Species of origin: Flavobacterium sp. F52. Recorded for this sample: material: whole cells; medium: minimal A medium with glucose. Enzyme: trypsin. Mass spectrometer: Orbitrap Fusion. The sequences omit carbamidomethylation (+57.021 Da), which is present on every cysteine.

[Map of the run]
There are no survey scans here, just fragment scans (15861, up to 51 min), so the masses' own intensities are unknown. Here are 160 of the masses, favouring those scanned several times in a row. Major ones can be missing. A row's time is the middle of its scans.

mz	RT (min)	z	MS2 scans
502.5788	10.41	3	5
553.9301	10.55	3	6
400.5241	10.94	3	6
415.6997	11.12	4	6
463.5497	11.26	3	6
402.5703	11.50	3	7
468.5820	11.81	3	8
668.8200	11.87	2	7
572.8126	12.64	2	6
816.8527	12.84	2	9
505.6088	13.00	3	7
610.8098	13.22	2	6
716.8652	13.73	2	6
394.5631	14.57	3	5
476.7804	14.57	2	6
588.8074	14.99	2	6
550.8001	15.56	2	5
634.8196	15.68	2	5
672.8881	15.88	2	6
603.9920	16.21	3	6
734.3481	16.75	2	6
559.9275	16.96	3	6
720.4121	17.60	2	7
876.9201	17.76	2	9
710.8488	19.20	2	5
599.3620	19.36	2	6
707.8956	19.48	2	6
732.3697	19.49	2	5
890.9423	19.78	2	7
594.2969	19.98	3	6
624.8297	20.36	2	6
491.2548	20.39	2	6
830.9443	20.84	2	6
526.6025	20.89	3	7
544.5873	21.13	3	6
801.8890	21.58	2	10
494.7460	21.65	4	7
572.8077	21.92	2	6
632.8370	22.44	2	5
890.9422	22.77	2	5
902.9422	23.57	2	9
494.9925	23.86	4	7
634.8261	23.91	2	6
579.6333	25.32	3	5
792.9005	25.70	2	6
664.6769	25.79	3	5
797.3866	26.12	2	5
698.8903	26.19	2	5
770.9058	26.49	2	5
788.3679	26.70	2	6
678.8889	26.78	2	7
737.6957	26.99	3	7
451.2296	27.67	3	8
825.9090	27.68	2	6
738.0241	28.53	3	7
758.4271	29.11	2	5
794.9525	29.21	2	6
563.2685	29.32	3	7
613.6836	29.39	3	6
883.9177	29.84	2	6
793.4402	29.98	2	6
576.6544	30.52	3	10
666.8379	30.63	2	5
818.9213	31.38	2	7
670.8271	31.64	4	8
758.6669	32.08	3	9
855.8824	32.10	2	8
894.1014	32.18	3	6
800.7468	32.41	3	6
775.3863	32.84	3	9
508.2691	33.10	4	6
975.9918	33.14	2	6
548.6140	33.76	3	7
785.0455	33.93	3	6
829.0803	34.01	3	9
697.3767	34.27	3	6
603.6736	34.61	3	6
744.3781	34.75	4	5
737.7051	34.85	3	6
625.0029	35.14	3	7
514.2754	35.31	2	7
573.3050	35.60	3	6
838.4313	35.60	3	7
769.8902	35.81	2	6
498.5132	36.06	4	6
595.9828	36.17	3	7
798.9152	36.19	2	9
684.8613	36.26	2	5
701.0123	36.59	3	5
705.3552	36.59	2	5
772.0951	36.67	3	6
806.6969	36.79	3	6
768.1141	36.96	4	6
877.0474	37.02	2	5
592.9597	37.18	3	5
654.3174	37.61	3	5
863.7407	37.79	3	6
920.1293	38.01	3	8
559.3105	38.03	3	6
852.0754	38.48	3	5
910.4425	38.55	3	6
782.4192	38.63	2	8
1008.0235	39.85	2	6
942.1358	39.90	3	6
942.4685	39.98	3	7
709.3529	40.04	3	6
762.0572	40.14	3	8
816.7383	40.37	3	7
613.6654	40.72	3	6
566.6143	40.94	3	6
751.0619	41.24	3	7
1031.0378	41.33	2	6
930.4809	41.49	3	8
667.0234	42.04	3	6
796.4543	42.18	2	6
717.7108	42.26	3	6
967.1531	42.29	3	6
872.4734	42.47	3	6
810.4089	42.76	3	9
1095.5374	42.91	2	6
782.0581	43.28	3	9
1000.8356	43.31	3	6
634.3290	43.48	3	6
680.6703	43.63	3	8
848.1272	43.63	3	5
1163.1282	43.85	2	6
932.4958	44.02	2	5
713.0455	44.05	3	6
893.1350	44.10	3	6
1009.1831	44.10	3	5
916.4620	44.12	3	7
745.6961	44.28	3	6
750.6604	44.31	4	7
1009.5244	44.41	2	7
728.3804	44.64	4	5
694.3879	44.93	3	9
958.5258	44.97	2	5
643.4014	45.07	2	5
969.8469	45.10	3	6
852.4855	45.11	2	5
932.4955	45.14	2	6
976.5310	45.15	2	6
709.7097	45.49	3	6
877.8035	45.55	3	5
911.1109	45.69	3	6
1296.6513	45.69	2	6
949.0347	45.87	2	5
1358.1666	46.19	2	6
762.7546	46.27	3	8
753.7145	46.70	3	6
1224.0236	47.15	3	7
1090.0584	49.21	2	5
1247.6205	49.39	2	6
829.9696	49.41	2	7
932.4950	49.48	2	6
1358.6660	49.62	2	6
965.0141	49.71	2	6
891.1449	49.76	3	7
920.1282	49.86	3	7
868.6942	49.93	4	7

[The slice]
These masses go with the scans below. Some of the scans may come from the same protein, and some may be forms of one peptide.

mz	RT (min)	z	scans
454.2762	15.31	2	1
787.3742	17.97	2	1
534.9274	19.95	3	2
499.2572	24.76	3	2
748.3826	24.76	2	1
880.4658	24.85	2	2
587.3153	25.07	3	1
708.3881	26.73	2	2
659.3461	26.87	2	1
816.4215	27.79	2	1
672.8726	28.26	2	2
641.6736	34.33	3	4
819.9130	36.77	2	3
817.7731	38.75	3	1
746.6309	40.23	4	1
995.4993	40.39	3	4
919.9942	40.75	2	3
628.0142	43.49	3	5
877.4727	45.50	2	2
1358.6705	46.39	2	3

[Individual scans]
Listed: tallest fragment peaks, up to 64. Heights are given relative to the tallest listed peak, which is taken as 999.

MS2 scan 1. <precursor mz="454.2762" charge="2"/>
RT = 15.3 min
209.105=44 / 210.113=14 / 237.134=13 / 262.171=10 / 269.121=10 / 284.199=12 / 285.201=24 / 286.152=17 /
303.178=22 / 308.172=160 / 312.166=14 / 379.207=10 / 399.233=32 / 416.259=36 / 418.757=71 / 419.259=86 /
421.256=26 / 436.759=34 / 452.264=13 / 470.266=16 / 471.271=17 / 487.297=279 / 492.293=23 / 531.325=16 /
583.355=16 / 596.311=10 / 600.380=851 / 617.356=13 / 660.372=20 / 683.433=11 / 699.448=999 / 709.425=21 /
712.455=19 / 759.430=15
Assignment: AHVIALQR
Certainty: secure
Source protein: UDP-glucose 4-epimerase (NU08_1483, A0A444W222, Flavobacterium anhuiense)
Fragment ions:
699.45 → y6
600.38 → y5
487.30 → y4
308.17 → b3
418.76 → y7 2+
209.11 → b2
416.26 → y3
399.23 → y3-NH3
421.26 → b4
492.29 → b5
303.18 → y2
286.15 → y2-NH3
470.27 → y4-NH3
583.36 → y5-NH3
237.13 → internal HV

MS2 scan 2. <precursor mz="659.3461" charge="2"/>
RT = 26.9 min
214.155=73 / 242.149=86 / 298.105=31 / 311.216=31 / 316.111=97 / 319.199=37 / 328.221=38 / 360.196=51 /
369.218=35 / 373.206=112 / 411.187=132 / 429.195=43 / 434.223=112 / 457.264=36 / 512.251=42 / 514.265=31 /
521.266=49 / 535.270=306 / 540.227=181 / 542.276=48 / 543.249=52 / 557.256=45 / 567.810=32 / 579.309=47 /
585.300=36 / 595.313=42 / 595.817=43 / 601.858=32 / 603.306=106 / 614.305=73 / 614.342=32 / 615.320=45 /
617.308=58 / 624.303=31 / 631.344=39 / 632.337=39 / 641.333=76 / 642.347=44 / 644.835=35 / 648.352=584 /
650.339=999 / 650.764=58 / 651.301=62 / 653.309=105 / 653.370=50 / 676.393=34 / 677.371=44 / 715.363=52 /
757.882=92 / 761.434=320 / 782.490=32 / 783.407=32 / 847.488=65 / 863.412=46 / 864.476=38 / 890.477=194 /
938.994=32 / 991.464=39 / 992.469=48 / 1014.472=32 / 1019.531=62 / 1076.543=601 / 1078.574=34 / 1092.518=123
Assignment: QIGEEIITDTAK
Certainty: secure
Source protein: UDP-glucose 4-epimerase (NU08_1483, A0A444W222, Flavobacterium anhuiense)
Fragment ions:
650.34 → precursor-H2O 2+
1076.54 → y10
648.35 → y6
761.43 → y7
535.27 → y5
890.48 → y8
540.23 → b5-NH3
411.19 → b4-NH3
434.22 → y4
653.31 → b6-NH3
316.11 → internal GEE
242.15 → b2
214.16 → a2
1019.53 → y9
557.26 → b5
429.20 → internal IGEE
595.82 → y11 2+ 13C
595.31 → y11 2+
328.22 → internal IIT
319.20 → y3
457.26 → internal EIIT
298.11 → internal GEE-H2O

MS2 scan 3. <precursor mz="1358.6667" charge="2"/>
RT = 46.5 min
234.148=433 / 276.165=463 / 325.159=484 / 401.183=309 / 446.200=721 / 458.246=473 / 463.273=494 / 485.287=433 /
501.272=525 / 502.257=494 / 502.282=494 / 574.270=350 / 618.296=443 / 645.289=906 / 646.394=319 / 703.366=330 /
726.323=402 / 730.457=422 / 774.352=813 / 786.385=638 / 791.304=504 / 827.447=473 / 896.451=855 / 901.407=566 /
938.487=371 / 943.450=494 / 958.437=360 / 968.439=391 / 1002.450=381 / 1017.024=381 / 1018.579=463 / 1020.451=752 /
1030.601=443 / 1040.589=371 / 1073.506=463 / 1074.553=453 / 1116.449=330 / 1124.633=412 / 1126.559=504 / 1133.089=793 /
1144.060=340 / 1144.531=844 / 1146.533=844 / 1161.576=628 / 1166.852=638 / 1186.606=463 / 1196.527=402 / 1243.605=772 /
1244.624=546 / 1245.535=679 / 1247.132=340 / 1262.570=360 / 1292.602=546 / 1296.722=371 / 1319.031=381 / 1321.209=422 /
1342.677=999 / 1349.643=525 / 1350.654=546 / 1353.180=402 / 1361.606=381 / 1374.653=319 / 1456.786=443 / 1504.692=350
Assignment: unidentified

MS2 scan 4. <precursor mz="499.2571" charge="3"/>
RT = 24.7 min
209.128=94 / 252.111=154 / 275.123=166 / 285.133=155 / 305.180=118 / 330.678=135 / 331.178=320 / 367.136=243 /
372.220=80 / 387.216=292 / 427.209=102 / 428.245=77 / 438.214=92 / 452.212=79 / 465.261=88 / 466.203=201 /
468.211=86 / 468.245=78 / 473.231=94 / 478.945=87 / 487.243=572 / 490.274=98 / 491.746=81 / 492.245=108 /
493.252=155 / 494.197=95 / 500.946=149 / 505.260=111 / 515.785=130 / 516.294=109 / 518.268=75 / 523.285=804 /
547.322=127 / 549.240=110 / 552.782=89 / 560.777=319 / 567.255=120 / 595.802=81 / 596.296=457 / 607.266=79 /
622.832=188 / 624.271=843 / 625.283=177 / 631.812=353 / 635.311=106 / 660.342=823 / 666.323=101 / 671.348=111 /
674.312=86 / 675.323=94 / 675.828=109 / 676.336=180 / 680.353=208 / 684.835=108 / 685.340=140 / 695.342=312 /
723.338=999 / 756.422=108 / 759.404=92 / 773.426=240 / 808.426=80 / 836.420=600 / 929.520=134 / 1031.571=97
Assignment: HNDVTGVIHFAASK
Certainty: secure
Source protein: UDP-glucose 4-epimerase (NU08_1483, A0A444W222, Flavobacterium anhuiense)
Fragment ions:
723.34 → b7
624.27 → b6
660.34 → y6
523.29 → y5
836.42 → b8
487.24 → b9 2+
596.30 → b11 2+
631.81 → b12 2+
560.78 → b10 2+
695.34 → a7
387.22 → y7 2+
367.14 → b3
773.43 → y7
466.20 → b4
622.83 → y12 2+
275.12 → b5-H2O 2+
285.13 → internal HF
493.25 → precursor-H2O 3+
252.11 → b2
330.68 → y6 2+
929.52 → y9
515.79 → y10 2+
567.26 → b5
305.18 → y3
549.24 → b5-H2O
675.83 → b13 2+ 13C
427.21 → internal HFAA
666.32 → b13-H2O 2+
675.32 → b13 2+
465.26 → y9 2+
808.43 → a8

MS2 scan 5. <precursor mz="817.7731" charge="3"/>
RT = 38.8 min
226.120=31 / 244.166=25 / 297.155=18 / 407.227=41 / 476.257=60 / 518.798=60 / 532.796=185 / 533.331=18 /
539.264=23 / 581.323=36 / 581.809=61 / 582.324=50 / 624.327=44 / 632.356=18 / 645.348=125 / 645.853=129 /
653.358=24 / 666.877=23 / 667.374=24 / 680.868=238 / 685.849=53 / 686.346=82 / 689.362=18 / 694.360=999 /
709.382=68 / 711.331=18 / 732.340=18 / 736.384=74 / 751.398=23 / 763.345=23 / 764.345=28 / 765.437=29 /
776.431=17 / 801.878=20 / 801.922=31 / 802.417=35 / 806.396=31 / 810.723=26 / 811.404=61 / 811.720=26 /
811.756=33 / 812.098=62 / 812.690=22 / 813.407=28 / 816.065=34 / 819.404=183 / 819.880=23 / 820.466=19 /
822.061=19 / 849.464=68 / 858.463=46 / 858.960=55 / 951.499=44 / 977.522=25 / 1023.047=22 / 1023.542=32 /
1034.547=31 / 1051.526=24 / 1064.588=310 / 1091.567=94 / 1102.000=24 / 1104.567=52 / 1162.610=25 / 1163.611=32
Assignment: LKCHILDALPQAGGQLSELYPK
Certainty: secure
Source protein: a variant or close relative of Ferredoxin--NADP reductase (NU08_1107, A0A444W374, Flavobacterium anhuiense)
Fragment ions:
694.36 → y13 2+
1064.59 → b9
680.87 → b12 2+
532.80 → b9 2+
645.85 → b11 2+ 13C
645.35 → b11 2+
1091.57 → y10
686.35 → y13-NH3 2+ 13C
736.38 → y6
709.38 → b13 2+
849.46 → y7
812.10 → precursor-NH3 3+
581.81 → y11 2+
476.26 → b8 2+
858.96 → b16 2+ 13C
685.85 → y13-NH3 2+
1104.57 → b20 2+
858.46 → b16 2+
951.50 → b8
407.23 → y3
581.32 → b10 2+
802.42 → b15 2+ 13C
811.76 → precursor-H2O 3+
1023.54 → b19 2+ 13C
1163.61 → y11 13C
801.92 → b15 2+
1034.55 → y9
765.44 → b6
977.52 → y8
1162.61 → y11
244.17 → y2
539.26 → b4
1023.05 → b19 2+
297.16 → internal PQA

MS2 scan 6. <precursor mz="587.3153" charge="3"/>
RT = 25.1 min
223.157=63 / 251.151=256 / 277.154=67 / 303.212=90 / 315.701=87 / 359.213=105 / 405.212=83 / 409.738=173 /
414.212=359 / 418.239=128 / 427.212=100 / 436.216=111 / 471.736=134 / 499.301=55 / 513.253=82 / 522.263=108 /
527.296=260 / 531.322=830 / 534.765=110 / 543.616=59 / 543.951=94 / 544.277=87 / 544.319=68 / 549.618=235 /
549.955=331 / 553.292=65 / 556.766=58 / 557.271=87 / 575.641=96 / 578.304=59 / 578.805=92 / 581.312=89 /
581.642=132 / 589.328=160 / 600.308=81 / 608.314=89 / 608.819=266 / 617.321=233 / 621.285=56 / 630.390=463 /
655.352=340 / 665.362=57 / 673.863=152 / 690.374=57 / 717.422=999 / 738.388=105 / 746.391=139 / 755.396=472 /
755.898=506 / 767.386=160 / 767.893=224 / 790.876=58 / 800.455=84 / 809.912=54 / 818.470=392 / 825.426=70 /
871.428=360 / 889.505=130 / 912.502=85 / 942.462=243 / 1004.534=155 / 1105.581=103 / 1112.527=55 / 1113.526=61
Assignment: LHYIQTDATSVLDRK
Certainty: secure
Source protein: N-acetylmuramoyl-L-alanine amidase (amiD, A0A444W472, Flavobacterium anhuiense)
Fragment ions:
717.42 → y6
531.32 → y4
755.90 → y13 2+ 13C
755.40 → y13 2+
630.39 → y5
818.47 → y7
871.43 → b7
414.21 → b3
655.35 → b5
549.96 → y14 3+ 13C
527.30 → b4
251.15 → b2
942.46 → b8
549.62 → y14 3+
617.32 → y11 2+
409.74 → y7 2+
1004.53 → y9
673.86 → y12 2+
746.39 → y13-H2O 2+
471.74 → b8 2+
581.64 → precursor-NH3 3+
889.51 → y8
418.24 → y3
436.22 → b7 2+
522.26 → b9 2+
359.21 → y6 2+
738.39 → b6-H2O
1105.58 → y10
427.21 → b7-H2O 2+
303.21 → y2
581.31 → precursor-H2O 3+
608.31 → y11-H2O 2+
315.70 → y5 2+
800.46 → y7-H2O
405.21 → internal YIQ
513.25 → b9-H2O 2+
277.15 → internal YI
553.29 → y10 2+
223.16 → a2
1113.53 → b10-NH3
556.77 → b10-H2O 2+
1112.53 → b10-H2O
499.30 → a4

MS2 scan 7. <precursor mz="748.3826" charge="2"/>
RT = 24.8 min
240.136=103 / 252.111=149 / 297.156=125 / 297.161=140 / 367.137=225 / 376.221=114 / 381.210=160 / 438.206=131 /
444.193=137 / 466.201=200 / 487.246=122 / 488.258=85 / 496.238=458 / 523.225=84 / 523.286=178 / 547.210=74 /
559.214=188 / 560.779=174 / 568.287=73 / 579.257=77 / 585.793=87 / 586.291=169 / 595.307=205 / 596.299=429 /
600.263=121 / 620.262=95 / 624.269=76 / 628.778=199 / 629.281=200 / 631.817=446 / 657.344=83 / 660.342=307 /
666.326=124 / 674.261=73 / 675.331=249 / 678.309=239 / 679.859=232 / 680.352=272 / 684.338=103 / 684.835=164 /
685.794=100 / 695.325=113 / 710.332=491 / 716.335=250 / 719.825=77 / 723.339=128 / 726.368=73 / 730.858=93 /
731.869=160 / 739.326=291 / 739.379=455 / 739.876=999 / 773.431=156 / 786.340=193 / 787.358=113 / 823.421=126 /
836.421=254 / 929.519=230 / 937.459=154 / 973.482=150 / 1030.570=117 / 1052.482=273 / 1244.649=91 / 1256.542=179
Same neutral mass as scan 4, at another charge and at about the same time. The peaks in common include scan 4's b10 2+, b11 2+, b12 2+, b13 2+, y5, y6, y7 and y9.
Assignment: HNDVTGVIHFAASK
Certainty: secure
Source protein: UDP-glucose 4-epimerase (NU08_1483, A0A444W222, Flavobacterium anhuiense)
Fragment ions:
739.88 → precursor-NH3 2+
739.38 → precursor-H2O 2+
631.82 → b12 2+
596.30 → b11 2+
660.34 → y6
836.42 → b8
675.33 → b13 2+
679.86 → y13 2+
929.52 → y9
367.14 → b3
466.20 → b4
523.29 → y5
560.78 → b10 2+
773.43 → y7
973.48 → b9
252.11 → b2
438.21 → a4
723.34 → b7
666.33 → b13-H2O 2+
487.25 → b9 2+
1030.57 → y10
376.22 → y4
1244.65 → y12
624.27 → b6

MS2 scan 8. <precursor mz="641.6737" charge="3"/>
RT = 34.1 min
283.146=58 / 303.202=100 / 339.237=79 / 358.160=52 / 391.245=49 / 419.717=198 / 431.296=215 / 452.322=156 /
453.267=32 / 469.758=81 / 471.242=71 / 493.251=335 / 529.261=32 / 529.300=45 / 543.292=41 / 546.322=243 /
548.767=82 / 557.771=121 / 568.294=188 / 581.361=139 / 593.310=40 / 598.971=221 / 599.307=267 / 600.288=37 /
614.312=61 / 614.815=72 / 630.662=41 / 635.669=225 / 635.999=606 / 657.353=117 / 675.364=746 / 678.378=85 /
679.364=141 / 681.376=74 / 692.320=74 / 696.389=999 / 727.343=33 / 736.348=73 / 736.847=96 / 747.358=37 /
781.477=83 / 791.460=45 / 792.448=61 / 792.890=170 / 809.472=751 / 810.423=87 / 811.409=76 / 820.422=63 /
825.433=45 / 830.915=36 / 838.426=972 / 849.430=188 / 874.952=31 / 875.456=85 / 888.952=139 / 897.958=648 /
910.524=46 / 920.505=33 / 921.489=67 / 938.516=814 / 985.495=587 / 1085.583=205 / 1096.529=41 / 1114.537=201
Assignment: KPLIEDIEFYEDKGVK
Certainty: secure
Source protein: Ferredoxin--NADP reductase (NU08_1107, A0A444W374, Flavobacterium anhuiense)
Fragment ions:
696.39 → b6
838.43 → y7
938.52 → b8
809.47 → b7
675.36 → y6
897.96 → y15 2+
636.00 → precursor-NH3 3+
985.50 → y8
493.25 → y8 2+
599.31 → y15 3+ 13C
546.32 → y5
635.67 → precursor-H2O 3+
598.97 → y15 3+
431.30 → y4
1085.58 → b9
1114.54 → y9
419.72 → y7 2+
849.43 → y14 2+
568.29 → internal PLIED
792.89 → y13 2+
452.32 → b4
679.36 → b6-NH3
888.95 → b15 2+
581.36 → b5
557.77 → y9 2+
657.35 → y6-H2O
303.20 → y3
736.85 → y12 2+ 13C
678.38 → b6-H2O
781.48 → a7
548.77 → y9-H2O 2+
469.76 → b8 2+
339.24 → b3
681.38 → internal PLIEDI
736.35 → y12 2+
614.82 → y10 2+ 13C
471.24 → internal LIED
921.49 → b8-NH3
820.42 → y7-H2O
792.45 → b7-NH3
614.31 → y10 2+
358.16 → internal IED
910.52 → a8
529.30 → y5-NH3
791.46 → b7-H2O
1096.53 → y9-H2O
543.29 → b9 2+
920.51 → b8-H2O
727.34 → y12-H2O 2+
453.27 → internal PLIE

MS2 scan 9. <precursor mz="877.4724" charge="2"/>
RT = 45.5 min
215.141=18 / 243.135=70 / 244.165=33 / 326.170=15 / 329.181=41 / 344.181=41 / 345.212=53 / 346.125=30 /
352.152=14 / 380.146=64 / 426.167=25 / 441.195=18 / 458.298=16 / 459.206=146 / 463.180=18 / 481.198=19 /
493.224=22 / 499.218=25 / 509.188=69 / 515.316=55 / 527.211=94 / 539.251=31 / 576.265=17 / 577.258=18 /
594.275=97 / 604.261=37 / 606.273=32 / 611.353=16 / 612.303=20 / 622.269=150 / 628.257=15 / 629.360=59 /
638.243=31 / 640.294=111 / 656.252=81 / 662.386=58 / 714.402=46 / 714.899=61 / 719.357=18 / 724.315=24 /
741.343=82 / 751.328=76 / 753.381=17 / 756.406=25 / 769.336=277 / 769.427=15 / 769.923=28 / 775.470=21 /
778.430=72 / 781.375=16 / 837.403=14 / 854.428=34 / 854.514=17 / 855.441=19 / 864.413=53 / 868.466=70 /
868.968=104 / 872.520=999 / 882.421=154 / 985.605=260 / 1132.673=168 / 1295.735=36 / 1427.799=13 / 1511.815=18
Assignment: IETDYFIPLFGLTPK
Certainty: secure
Source protein: a variant or close relative of Ferredoxin--NADP reductase (NU08_1107, A0A444W374, Flavobacterium anhuiense)
Fragment ions:
872.52 → y8
769.34 → b6
985.61 → y9
1132.67 → y10
882.42 → b7
622.27 → b5
459.21 → b4
868.97 → precursor-H2O 2+ 13C
594.28 → a5
527.21 → internal TDYF
741.34 → a6
751.33 → b6-H2O
243.14 → b2
868.47 → precursor-H2O 2+
509.19 → internal ETDY
380.15 → internal TDY
629.36 → internal PLFGLT
662.39 → y6
515.32 → y5
864.41 → b7-H2O
345.21 → y3
344.18 → b3
604.26 → b5-H2O
1295.74 → y11
854.43 → a7
244.17 → y2
539.25 → internal DYFI
346.13 → internal ETD
426.17 → internal DYF
756.41 → y13 2+
775.47 → y7
215.14 → a2
441.20 → b4-H2O
1511.82 → y13
854.51 → y8-H2O
458.30 → y4
326.17 → b3-H2O

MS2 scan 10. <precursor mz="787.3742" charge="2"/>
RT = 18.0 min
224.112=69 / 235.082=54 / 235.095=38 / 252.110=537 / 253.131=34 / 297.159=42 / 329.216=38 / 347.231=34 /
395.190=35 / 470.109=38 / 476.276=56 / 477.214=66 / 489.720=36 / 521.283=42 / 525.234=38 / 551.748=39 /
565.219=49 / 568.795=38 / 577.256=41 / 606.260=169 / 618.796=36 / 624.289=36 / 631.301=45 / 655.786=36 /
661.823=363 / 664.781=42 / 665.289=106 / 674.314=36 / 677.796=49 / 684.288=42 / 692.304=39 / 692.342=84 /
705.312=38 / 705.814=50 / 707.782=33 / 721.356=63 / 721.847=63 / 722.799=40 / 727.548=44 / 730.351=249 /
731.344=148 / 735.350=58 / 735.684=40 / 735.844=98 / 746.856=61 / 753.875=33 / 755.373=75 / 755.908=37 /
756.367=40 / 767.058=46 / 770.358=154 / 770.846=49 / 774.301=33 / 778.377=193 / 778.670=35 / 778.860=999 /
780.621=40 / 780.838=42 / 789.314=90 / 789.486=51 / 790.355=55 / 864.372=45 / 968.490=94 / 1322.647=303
Assignment: NHPAGEYLSEETVK
Certainty: secure
Source protein: Peptidase M16 inactive domain protein (BB050_01075, A0AAC9GH84, Flavobacterium anhuiense)
Fragment ions:
778.86 → precursor-NH3 2+
252.11 → b2
661.82 → y12 2+
1322.65 → y12
730.35 → y13 2+
778.38 → precursor-H2O 2+
606.26 → b6
968.49 → y8
692.34 → y6
224.11 → a2
477.21 → b5
721.36 → y13-H2O 2+
721.85 → y13-NH3 2+
476.28 → y4
235.08 → b2-NH3
705.81 → b13-NH3 2+
631.30 → internal PAGEYL
664.78 → b12 2+
705.31 → b13-H2O 2+
329.22 → y3-H2O
655.79 → b12-H2O 2+
347.23 → y3

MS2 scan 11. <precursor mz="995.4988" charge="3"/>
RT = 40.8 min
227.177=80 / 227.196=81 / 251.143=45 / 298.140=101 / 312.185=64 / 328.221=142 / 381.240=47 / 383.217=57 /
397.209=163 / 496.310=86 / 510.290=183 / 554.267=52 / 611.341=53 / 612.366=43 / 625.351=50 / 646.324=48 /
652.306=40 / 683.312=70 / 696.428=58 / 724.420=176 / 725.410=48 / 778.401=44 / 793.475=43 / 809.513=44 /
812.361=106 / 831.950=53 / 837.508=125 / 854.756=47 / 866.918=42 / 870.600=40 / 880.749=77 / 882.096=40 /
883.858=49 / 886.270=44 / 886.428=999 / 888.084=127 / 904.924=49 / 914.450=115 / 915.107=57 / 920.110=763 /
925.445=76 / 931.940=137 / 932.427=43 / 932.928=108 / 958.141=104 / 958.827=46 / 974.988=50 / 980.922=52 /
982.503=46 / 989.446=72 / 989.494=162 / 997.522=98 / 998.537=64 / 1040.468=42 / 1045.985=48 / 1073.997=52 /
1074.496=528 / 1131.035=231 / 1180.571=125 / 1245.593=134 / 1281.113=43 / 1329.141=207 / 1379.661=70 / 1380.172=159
Assignment: LITPAEVIGIN[Deamidated]GAEHVESLDIEENGAHR
Certainty: probable
Source protein: Ferredoxin--NADP reductase (NU08_1107, A0A444W374, Flavobacterium anhuiense)
Fragment ions:
886.43 → y25 3+
920.11 → y26 3+
1074.50 → y20 2+
1131.04 → y21 2+
1329.14 → y25 2+
510.29 → internal PAEVI
724.42 → b7
397.21 → internal PAEV
989.49 → precursor-H2O 3+
1380.17 → y26 2+ 13C
328.22 → b3
931.94 → y17 2+
837.51 → b8
1180.57 → y22 2+
812.36 → y7
298.14 → internal PAE
496.31 → b5
227.18 → b2
925.45 → y8
989.45 → y18 2+
683.31 → y6
1379.66 → y26 2+
696.43 → a7
383.22 → y3
980.92 → y18-NH3 2+
625.35 → b6
1045.99 → y19 2+
809.51 → a8
1040.47 → y9

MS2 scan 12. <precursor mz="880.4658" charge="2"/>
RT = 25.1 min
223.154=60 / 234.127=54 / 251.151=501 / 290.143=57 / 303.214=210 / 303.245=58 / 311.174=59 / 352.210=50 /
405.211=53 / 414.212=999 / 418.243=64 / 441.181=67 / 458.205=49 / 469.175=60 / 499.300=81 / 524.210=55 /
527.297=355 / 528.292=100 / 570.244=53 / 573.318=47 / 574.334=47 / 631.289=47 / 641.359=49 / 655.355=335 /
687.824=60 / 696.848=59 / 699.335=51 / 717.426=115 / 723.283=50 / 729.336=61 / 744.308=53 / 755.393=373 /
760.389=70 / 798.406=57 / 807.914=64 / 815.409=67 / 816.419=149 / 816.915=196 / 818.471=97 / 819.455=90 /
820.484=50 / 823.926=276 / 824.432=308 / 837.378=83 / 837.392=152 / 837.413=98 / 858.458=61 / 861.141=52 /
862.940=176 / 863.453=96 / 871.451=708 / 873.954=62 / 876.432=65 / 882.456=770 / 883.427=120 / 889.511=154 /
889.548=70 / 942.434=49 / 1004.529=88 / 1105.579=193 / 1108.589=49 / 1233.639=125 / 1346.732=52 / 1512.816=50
The same neutral mass as scan 6, in a different charge state and at about the same time. Recurring here: scan 6's y2, y3, y6, y7, y8, y9, y10 and y13 2+.
Assignment: LHYIQTDATSVLDRK
Certainty: secure
Source protein: N-acetylmuramoyl-L-alanine amidase (amiD, A0A444W472, Flavobacterium anhuiense)
Fragment ions:
414.21 → b3
871.45 → precursor-H2O 2+
251.15 → b2
755.39 → y13 2+
527.30 → b4
655.36 → b5
824.43 → y14 2+ 13C
823.93 → y14 2+
303.21 → y2
1105.58 → y10
889.51 → y8
1233.64 → y11
717.43 → y6
818.47 → y7
1004.53 → y9
499.30 → a4
815.41 → y14-NH3 2+
418.24 → y3
223.15 → a2
798.41 → b14-H2O 2+
405.21 → internal YIQ
1346.73 → y12

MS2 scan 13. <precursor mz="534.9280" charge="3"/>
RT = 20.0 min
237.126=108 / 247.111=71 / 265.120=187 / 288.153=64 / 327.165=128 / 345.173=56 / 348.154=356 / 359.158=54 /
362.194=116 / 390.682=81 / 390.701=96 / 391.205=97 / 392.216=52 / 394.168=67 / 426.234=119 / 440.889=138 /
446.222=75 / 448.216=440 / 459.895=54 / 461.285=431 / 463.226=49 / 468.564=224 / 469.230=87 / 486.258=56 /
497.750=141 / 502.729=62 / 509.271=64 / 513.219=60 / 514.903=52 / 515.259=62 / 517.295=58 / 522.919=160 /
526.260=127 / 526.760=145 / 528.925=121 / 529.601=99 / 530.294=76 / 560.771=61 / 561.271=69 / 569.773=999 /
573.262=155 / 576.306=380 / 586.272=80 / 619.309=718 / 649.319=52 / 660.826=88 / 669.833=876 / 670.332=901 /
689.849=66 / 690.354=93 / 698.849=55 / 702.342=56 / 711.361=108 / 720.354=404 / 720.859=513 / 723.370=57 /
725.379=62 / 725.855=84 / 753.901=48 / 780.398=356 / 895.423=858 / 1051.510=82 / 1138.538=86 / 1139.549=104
Assignment: YTTVSGVDGFDGTRK
Certainty: secure
Source protein: Ferredoxin--NADP reductase (NU08_1107, A0A444W374, Flavobacterium anhuiense)
Fragment ions:
569.77 → y11 2+
670.33 → y13 2+ 13C
669.83 → y13 2+
895.42 → y8
619.31 → y12 2+
720.86 → y14 2+ 13C
448.22 → y8 2+
461.29 → y4
720.35 → y14 2+
576.31 → y5
348.15 → b3-H2O
780.40 → y7
265.12 → b2
526.76 → y10 2+ 13C
497.75 → y9 2+
526.26 → y10 2+
528.93 → precursor-H2O 3+
362.19 → y6 2+
237.13 → a2
711.36 → y14-H2O 2+
1139.55 → y11 13C
391.21 → y7 2+ 13C
390.70 → y7 2+
660.83 → y13-H2O 2+
1138.54 → y11
1051.51 → y10
247.11 → b2-H2O
561.27 → y11-NH3 2+
288.15 → internal TVS
560.77 → y11-H2O 2+
723.37 → y6
345.17 → internal TVSG

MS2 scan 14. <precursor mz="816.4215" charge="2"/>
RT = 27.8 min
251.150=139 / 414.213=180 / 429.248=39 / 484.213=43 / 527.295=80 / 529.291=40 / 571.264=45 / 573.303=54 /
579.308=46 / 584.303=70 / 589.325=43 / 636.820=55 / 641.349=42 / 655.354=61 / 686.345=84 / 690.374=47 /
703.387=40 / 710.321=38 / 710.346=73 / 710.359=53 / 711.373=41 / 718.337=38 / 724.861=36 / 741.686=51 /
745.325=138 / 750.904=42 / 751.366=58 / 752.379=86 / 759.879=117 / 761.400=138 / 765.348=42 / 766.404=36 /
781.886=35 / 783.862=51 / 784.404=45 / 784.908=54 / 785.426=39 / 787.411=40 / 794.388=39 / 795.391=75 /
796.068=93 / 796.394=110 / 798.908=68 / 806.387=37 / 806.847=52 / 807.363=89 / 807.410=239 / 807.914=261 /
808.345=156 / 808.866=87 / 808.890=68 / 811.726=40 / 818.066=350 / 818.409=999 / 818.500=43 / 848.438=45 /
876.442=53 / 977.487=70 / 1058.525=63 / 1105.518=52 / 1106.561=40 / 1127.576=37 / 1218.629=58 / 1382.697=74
Against scan 12, the neutral mass is about 128.09 Da lighter. Shared peaks include scan 12's b2, b3, b4 and b5. Shifted by that mass: that scan's y6 to 589.33 (y5 here), y7 to 690.37 (y6 here), y9 to 876.44 (y8 here), y10 to 977.49 (y9 here), y12 to 1218.63 (y11 here).
Assignment: LHYIQTDATSVLDR
Certainty: secure
Source protein: N-acetylmuramoyl-L-alanine amidase (amiD, A0A444W472, Flavobacterium anhuiense)
Fragment ions:
807.91 → precursor-NH3 2+
807.41 → precursor-H2O 2+
414.21 → b3
251.15 → b2
759.88 → y13 2+
527.30 → b4
977.49 → y9
655.35 → b5
751.37 → y13-NH3 2+
1218.63 → y11
876.44 → y8
690.37 → y6
589.33 → y5

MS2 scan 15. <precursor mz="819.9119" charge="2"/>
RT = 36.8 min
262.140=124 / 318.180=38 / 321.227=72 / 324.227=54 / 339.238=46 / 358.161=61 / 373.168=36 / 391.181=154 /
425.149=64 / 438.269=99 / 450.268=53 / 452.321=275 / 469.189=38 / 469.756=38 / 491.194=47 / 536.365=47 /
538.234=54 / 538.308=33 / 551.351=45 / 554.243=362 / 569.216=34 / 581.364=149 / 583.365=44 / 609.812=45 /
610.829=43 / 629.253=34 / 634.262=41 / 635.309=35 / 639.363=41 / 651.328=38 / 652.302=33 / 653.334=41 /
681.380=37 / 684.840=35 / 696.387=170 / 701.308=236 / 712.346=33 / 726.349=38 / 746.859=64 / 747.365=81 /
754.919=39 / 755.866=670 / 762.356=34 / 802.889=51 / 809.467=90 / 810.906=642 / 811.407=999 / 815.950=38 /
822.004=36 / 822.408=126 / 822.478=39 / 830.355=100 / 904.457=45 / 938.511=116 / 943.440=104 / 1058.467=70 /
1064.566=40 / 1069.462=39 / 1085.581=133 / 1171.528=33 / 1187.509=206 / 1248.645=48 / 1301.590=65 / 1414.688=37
Against scan 8, the neutral mass is about 284.19 Da lighter. Shared peaks include that scan's b3, b4, b5, b6, b7, b8, b8 2+ and b9. Shifted by that mass, divided by the ion's charge: that scan's b15 2+ to 746.86 (b12 2+ here), y6 to 391.18 (y3 here), y7 to 554.24 (y4 here), y8 to 701.31 (y5 here), y9 to 830.36 (y6 here).
Assignment: KPLIEDIEFYEDK
Certainty: secure
Source protein: Ferredoxin--NADP reductase (NU08_1107, A0A444W374, Flavobacterium anhuiense)
Fragment ions:
811.41 → precursor-NH3 2+
755.87 → y12 2+
810.91 → precursor-H2O 2+
554.24 → y4
452.32 → b4
701.31 → y5
1187.51 → y9
696.39 → b6
391.18 → y3
581.36 → b5
1085.58 → b9
262.14 → y2
938.51 → b8
943.44 → y7
830.36 → y6
809.47 → b7
747.37 → y12-NH3 2+
321.23 → b3-H2O
1058.47 → y8
746.86 → b12 2+
358.16 → internal IED
324.23 → internal PLI
1248.65 → b10
339.24 → b3
469.76 → b8 2+
681.38 → internal PLIEDI
373.17 → y3-H2O

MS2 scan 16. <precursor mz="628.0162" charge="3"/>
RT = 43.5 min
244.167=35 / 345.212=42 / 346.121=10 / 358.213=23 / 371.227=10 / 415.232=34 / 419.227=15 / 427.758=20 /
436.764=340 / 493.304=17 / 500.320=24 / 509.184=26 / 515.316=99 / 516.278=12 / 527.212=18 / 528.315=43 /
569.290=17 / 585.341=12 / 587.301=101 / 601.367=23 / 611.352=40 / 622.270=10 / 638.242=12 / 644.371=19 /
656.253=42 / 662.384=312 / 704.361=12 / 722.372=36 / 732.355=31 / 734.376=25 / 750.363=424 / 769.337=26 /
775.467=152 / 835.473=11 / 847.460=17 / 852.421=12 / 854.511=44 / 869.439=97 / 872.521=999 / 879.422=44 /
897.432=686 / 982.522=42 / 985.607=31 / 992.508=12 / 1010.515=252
Relative to scan 9, this peptide measures about 128.10 Da heavier. Shared peaks include that scan's y2, y3, y5, y6, y7, y8 and y9. Moved by the same mass: scan 9's b2 to 371.23 (b3 here), b4 to 587.30 (b5 here), b5 to 750.36 (b6 here), b6 to 897.43 (b7 here), b7 to 1010.52 (b8 here).
Assignment: KIETDYFIPLFGLTPK
Certainty: secure
Source protein: a variant or close relative of Ferredoxin--NADP reductase (NU08_1107, A0A444W374, Flavobacterium anhuiense)
Fragment ions:
872.52 → y8
897.43 → b7
750.36 → b6
436.76 → y8 2+
662.38 → y6
1010.52 → b8
775.47 → y7
587.30 → b5
515.32 → y5
869.44 → a7
879.42 → b7-H2O
854.51 → y8-H2O
528.32 → internal PLFGL
345.21 → y3
982.52 → a8
722.37 → a6
244.17 → y2
415.23 → internal PLFG
732.36 → b6-H2O
985.61 → y9
509.18 → internal ETDY
358.21 → internal FIP
427.76 → y8-H2O 2+
644.37 → y6-H2O
527.21 → internal TDYF
569.29 → b5-H2O
493.30 → y9 2+
419.23 → internal FGLT
992.51 → b8-H2O
704.36 → b12-NH3 2+
371.23 → b3
346.12 → internal ETD

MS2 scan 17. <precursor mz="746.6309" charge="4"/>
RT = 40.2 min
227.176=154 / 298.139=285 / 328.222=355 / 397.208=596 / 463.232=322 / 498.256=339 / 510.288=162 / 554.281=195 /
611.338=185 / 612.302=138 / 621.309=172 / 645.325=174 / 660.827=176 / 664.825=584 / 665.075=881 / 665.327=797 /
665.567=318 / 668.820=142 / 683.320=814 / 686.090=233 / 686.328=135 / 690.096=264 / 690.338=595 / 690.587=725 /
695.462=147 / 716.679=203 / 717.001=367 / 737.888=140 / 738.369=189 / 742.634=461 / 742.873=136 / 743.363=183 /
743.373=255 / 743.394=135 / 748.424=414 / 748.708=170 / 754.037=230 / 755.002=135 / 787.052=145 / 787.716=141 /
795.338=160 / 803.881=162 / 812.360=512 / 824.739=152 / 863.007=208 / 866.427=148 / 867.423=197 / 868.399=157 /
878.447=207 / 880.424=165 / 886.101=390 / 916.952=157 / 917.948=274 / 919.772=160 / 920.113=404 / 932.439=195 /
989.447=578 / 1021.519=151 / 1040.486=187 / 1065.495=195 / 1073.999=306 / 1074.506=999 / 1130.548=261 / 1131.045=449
Compared with scan 11, the neutral mass is about 0.98 Da lighter. The peaks in common include that scan's b2, b3, y6, y7 and y9. Shifted by that mass, divided by the ion's charge: that scan's y20 2+ to 1074.00, y21 2+ to 1130.55, y25 3+ to 886.10, y26 3+ to 919.77.
Assignment: LITPAEVIGINGAEHVESLDIEENGAHR
Certainty: probable
Source protein: Ferredoxin--NADP reductase (NU08_1107, A0A444W374, Flavobacterium anhuiense)
Fragment ions:
665.08 → y25 4+ 13C
683.32 → y6
665.33 → y25 4+ 13C2
397.21 → internal PAEV
664.83 → y25 4+
812.36 → y7
1131.05 → y21 2+ 13C
920.11 → y26 3+ 13C
886.10 → y25 3+
328.22 → b3
463.23 → y8 2+
1074.00 → y20 2+
298.14 → internal PAE
1130.55 → y21 2+
754.04 → y21 3+
554.28 → y5
1065.50 → y20-NH3 2+
1040.49 → y9
510.29 → internal PAEVI
795.34 → y7-NH3
919.77 → y26 3+
227.18 → b2
1021.52 → b20-NH3 2+
787.05 → y22 3+

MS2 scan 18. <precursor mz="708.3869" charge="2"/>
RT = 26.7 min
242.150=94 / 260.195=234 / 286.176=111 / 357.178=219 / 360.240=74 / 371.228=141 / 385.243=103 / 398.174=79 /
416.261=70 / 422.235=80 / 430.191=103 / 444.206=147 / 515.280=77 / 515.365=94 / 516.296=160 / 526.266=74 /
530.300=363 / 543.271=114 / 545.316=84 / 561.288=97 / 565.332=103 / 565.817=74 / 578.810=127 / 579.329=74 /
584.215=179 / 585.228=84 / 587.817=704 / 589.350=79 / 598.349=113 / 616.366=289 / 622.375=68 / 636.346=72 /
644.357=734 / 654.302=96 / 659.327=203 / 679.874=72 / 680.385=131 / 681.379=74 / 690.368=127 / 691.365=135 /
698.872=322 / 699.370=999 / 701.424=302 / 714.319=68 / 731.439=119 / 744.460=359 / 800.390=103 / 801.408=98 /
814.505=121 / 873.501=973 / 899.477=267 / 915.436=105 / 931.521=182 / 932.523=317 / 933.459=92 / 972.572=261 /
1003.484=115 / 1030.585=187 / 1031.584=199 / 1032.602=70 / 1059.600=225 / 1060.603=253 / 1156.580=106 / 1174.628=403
Assignment: GALDSVEKVQELK
Certainty: secure
Source protein: Ferredoxin--NADP reductase (NU08_1107, A0A444W374, Flavobacterium anhuiense)
Fragment ions:
873.50 → y7
644.36 → y11 2+
587.82 → y10 2+
1174.63 → y10
530.30 → y9 2+
744.46 → y6
616.37 → y5
899.48 → b9
972.57 → y8
1060.60 → y9 13C
260.20 → y2
1059.60 → y9
357.18 → b4
444.21 → b5
371.23 → y3-H2O
578.81 → y10-H2O 2+
543.27 → b6
598.35 → y5-H2O
1156.58 → b11
654.30 → b7-H2O
242.15 → b3
515.28 → a6
679.87 → y12 2+

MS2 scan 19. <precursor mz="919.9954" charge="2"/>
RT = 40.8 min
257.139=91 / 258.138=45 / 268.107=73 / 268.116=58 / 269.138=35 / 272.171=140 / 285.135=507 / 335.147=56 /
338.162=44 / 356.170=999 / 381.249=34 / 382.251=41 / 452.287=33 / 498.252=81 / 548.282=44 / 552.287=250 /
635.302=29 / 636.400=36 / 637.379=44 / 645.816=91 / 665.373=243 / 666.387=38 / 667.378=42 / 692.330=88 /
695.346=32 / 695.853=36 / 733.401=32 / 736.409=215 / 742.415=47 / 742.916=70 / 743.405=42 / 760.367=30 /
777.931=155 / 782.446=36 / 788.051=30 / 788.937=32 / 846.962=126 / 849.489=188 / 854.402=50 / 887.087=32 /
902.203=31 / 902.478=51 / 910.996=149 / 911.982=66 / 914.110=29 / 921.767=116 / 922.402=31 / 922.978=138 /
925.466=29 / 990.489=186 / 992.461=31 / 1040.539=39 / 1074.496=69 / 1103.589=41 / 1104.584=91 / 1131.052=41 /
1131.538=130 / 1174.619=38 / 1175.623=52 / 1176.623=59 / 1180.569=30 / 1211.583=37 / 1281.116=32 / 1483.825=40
Assignment: FHAPVIAIAGGLGSFEPR
Certainty: secure
Source protein: Ferredoxin--NADP reductase (NU08_1107, A0A444W374, Flavobacterium anhuiense)
Fragment ions:
356.17 → b3
285.14 → b2
552.29 → b5
665.37 → b6
736.41 → b7
849.49 → b8
990.49 → y10
777.93 → y16 2+
911.00 → precursor-H2O 2+
272.17 → y2
257.14 → a2
692.33 → y6
742.92 → y15 2+ 13C
1176.62 → y12 13C2
1175.62 → y12 13C
742.42 → y15 2+
548.28 → y4
338.16 → b3-H2O
637.38 → a6
1103.59 → y11
1483.83 → y15
1174.62 → y12
381.25 → internal APVI
733.40 → y15-H2O 2+

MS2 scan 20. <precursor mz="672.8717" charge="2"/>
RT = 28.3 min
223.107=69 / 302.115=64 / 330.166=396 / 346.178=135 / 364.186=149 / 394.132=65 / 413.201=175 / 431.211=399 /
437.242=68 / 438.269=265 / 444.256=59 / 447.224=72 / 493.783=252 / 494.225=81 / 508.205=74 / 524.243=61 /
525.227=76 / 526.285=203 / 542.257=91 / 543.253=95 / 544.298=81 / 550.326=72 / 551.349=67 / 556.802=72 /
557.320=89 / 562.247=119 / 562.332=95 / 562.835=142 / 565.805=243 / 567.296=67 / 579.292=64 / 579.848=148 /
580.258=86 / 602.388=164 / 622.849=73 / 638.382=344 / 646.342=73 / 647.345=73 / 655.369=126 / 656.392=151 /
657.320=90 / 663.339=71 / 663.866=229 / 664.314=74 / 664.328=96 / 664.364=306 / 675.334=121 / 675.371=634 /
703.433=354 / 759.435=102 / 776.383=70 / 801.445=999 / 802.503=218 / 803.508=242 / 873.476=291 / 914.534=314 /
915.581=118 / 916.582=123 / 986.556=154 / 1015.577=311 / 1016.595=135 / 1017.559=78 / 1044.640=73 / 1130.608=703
Assignment: TIDTIYSIYKK
Certainty: secure
Source protein: N-acetylmuramoyl-L-alanine amidase (amiD, A0A444W472, Flavobacterium anhuiense)
Fragment ions:
801.45 → y6
1130.61 → y9
431.21 → b4
330.17 → b3
638.38 → y5
914.53 → y7
1015.58 → y8
664.36 → precursor-NH3 2+
438.27 → y3
565.81 → y9 2+
663.87 → precursor-H2O 2+
526.29 → b5-H2O
413.20 → b4-H2O
364.19 → internal IYS
544.30 → b5
556.80 → y9-H2O 2+
776.38 → b7-H2O
551.35 → y4

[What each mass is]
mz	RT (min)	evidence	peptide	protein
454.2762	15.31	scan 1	AHVIALQR	UDP-glucose 4-epimerase (A0A444W222)
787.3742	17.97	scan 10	NHPAGEYLSEETVK	Peptidase M16 inactive domain protein (A0AAC9GH84)
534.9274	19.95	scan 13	YTTVSGVDGFDGTRK	Ferredoxin--NADP reductase (A0A444W374)
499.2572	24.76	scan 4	HNDVTGVIHFAASK	UDP-glucose 4-epimerase (A0A444W222)
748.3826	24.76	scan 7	HNDVTGVIHFAASK	UDP-glucose 4-epimerase (A0A444W222)
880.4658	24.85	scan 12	LHYIQTDATSVLDRK	amiD
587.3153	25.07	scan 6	LHYIQTDATSVLDRK	amiD
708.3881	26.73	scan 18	GALDSVEKVQELK	Ferredoxin--NADP reductase (A0A444W374)
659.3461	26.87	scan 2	QIGEEIITDTAK	UDP-glucose 4-epimerase (A0A444W222)
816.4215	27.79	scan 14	LHYIQTDATSVLDR	amiD
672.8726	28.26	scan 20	TIDTIYSIYKK	amiD
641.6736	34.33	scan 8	KPLIEDIEFYEDKGVK	Ferredoxin--NADP reductase (A0A444W374)
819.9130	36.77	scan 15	KPLIEDIEFYEDK	Ferredoxin--NADP reductase (A0A444W374)
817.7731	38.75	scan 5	LKCHILDALPQAGGQLSELYPK	a variant or close relative of Ferredoxin--NADP reductase (A0A444W374)
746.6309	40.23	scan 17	LITPAEVIGINGAEHVESLDIEENGAHR	Ferredoxin--NADP reductase (A0A444W374)
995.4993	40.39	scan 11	LITPAEVIGIN[Deamidated]GAEHVESLDIEENGAHR	Ferredoxin--NADP reductase (A0A444W374)
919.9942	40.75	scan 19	FHAPVIAIAGGLGSFEPR	Ferredoxin--NADP reductase (A0A444W374)
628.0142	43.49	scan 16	KIETDYFIPLFGLTPK	a variant or close relative of Ferredoxin--NADP reductase (A0A444W374)
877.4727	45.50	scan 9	IETDYFIPLFGLTPK	a variant or close relative of Ferredoxin--NADP reductase (A0A444W374)
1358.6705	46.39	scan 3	unknown	-

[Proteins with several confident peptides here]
- Scans 1, 2, 4 and 7: 3 peptides of UDP-glucose 4-epimerase (NU08_1483, A0A444W222, Flavobacterium anhuiense). These scans cover residues 72-85, 155-166 and 242-249 of its 338 residues.
- Scans 5, 8, 9, 11, 13, 15, 16, 17, 18 and 19: 9 peptides of Ferredoxin--NADP reductase (NU08_1107, A0A444W374, Flavobacterium anhuiense) or of its close relatives.
- Scans 6, 12, 14 and 20: 3 peptides of N-acetylmuramoyl-L-alanine amidase (amiD, A0A444W472, Flavobacterium anhuiense). These scans cover residues 273-298 of its 301 residues.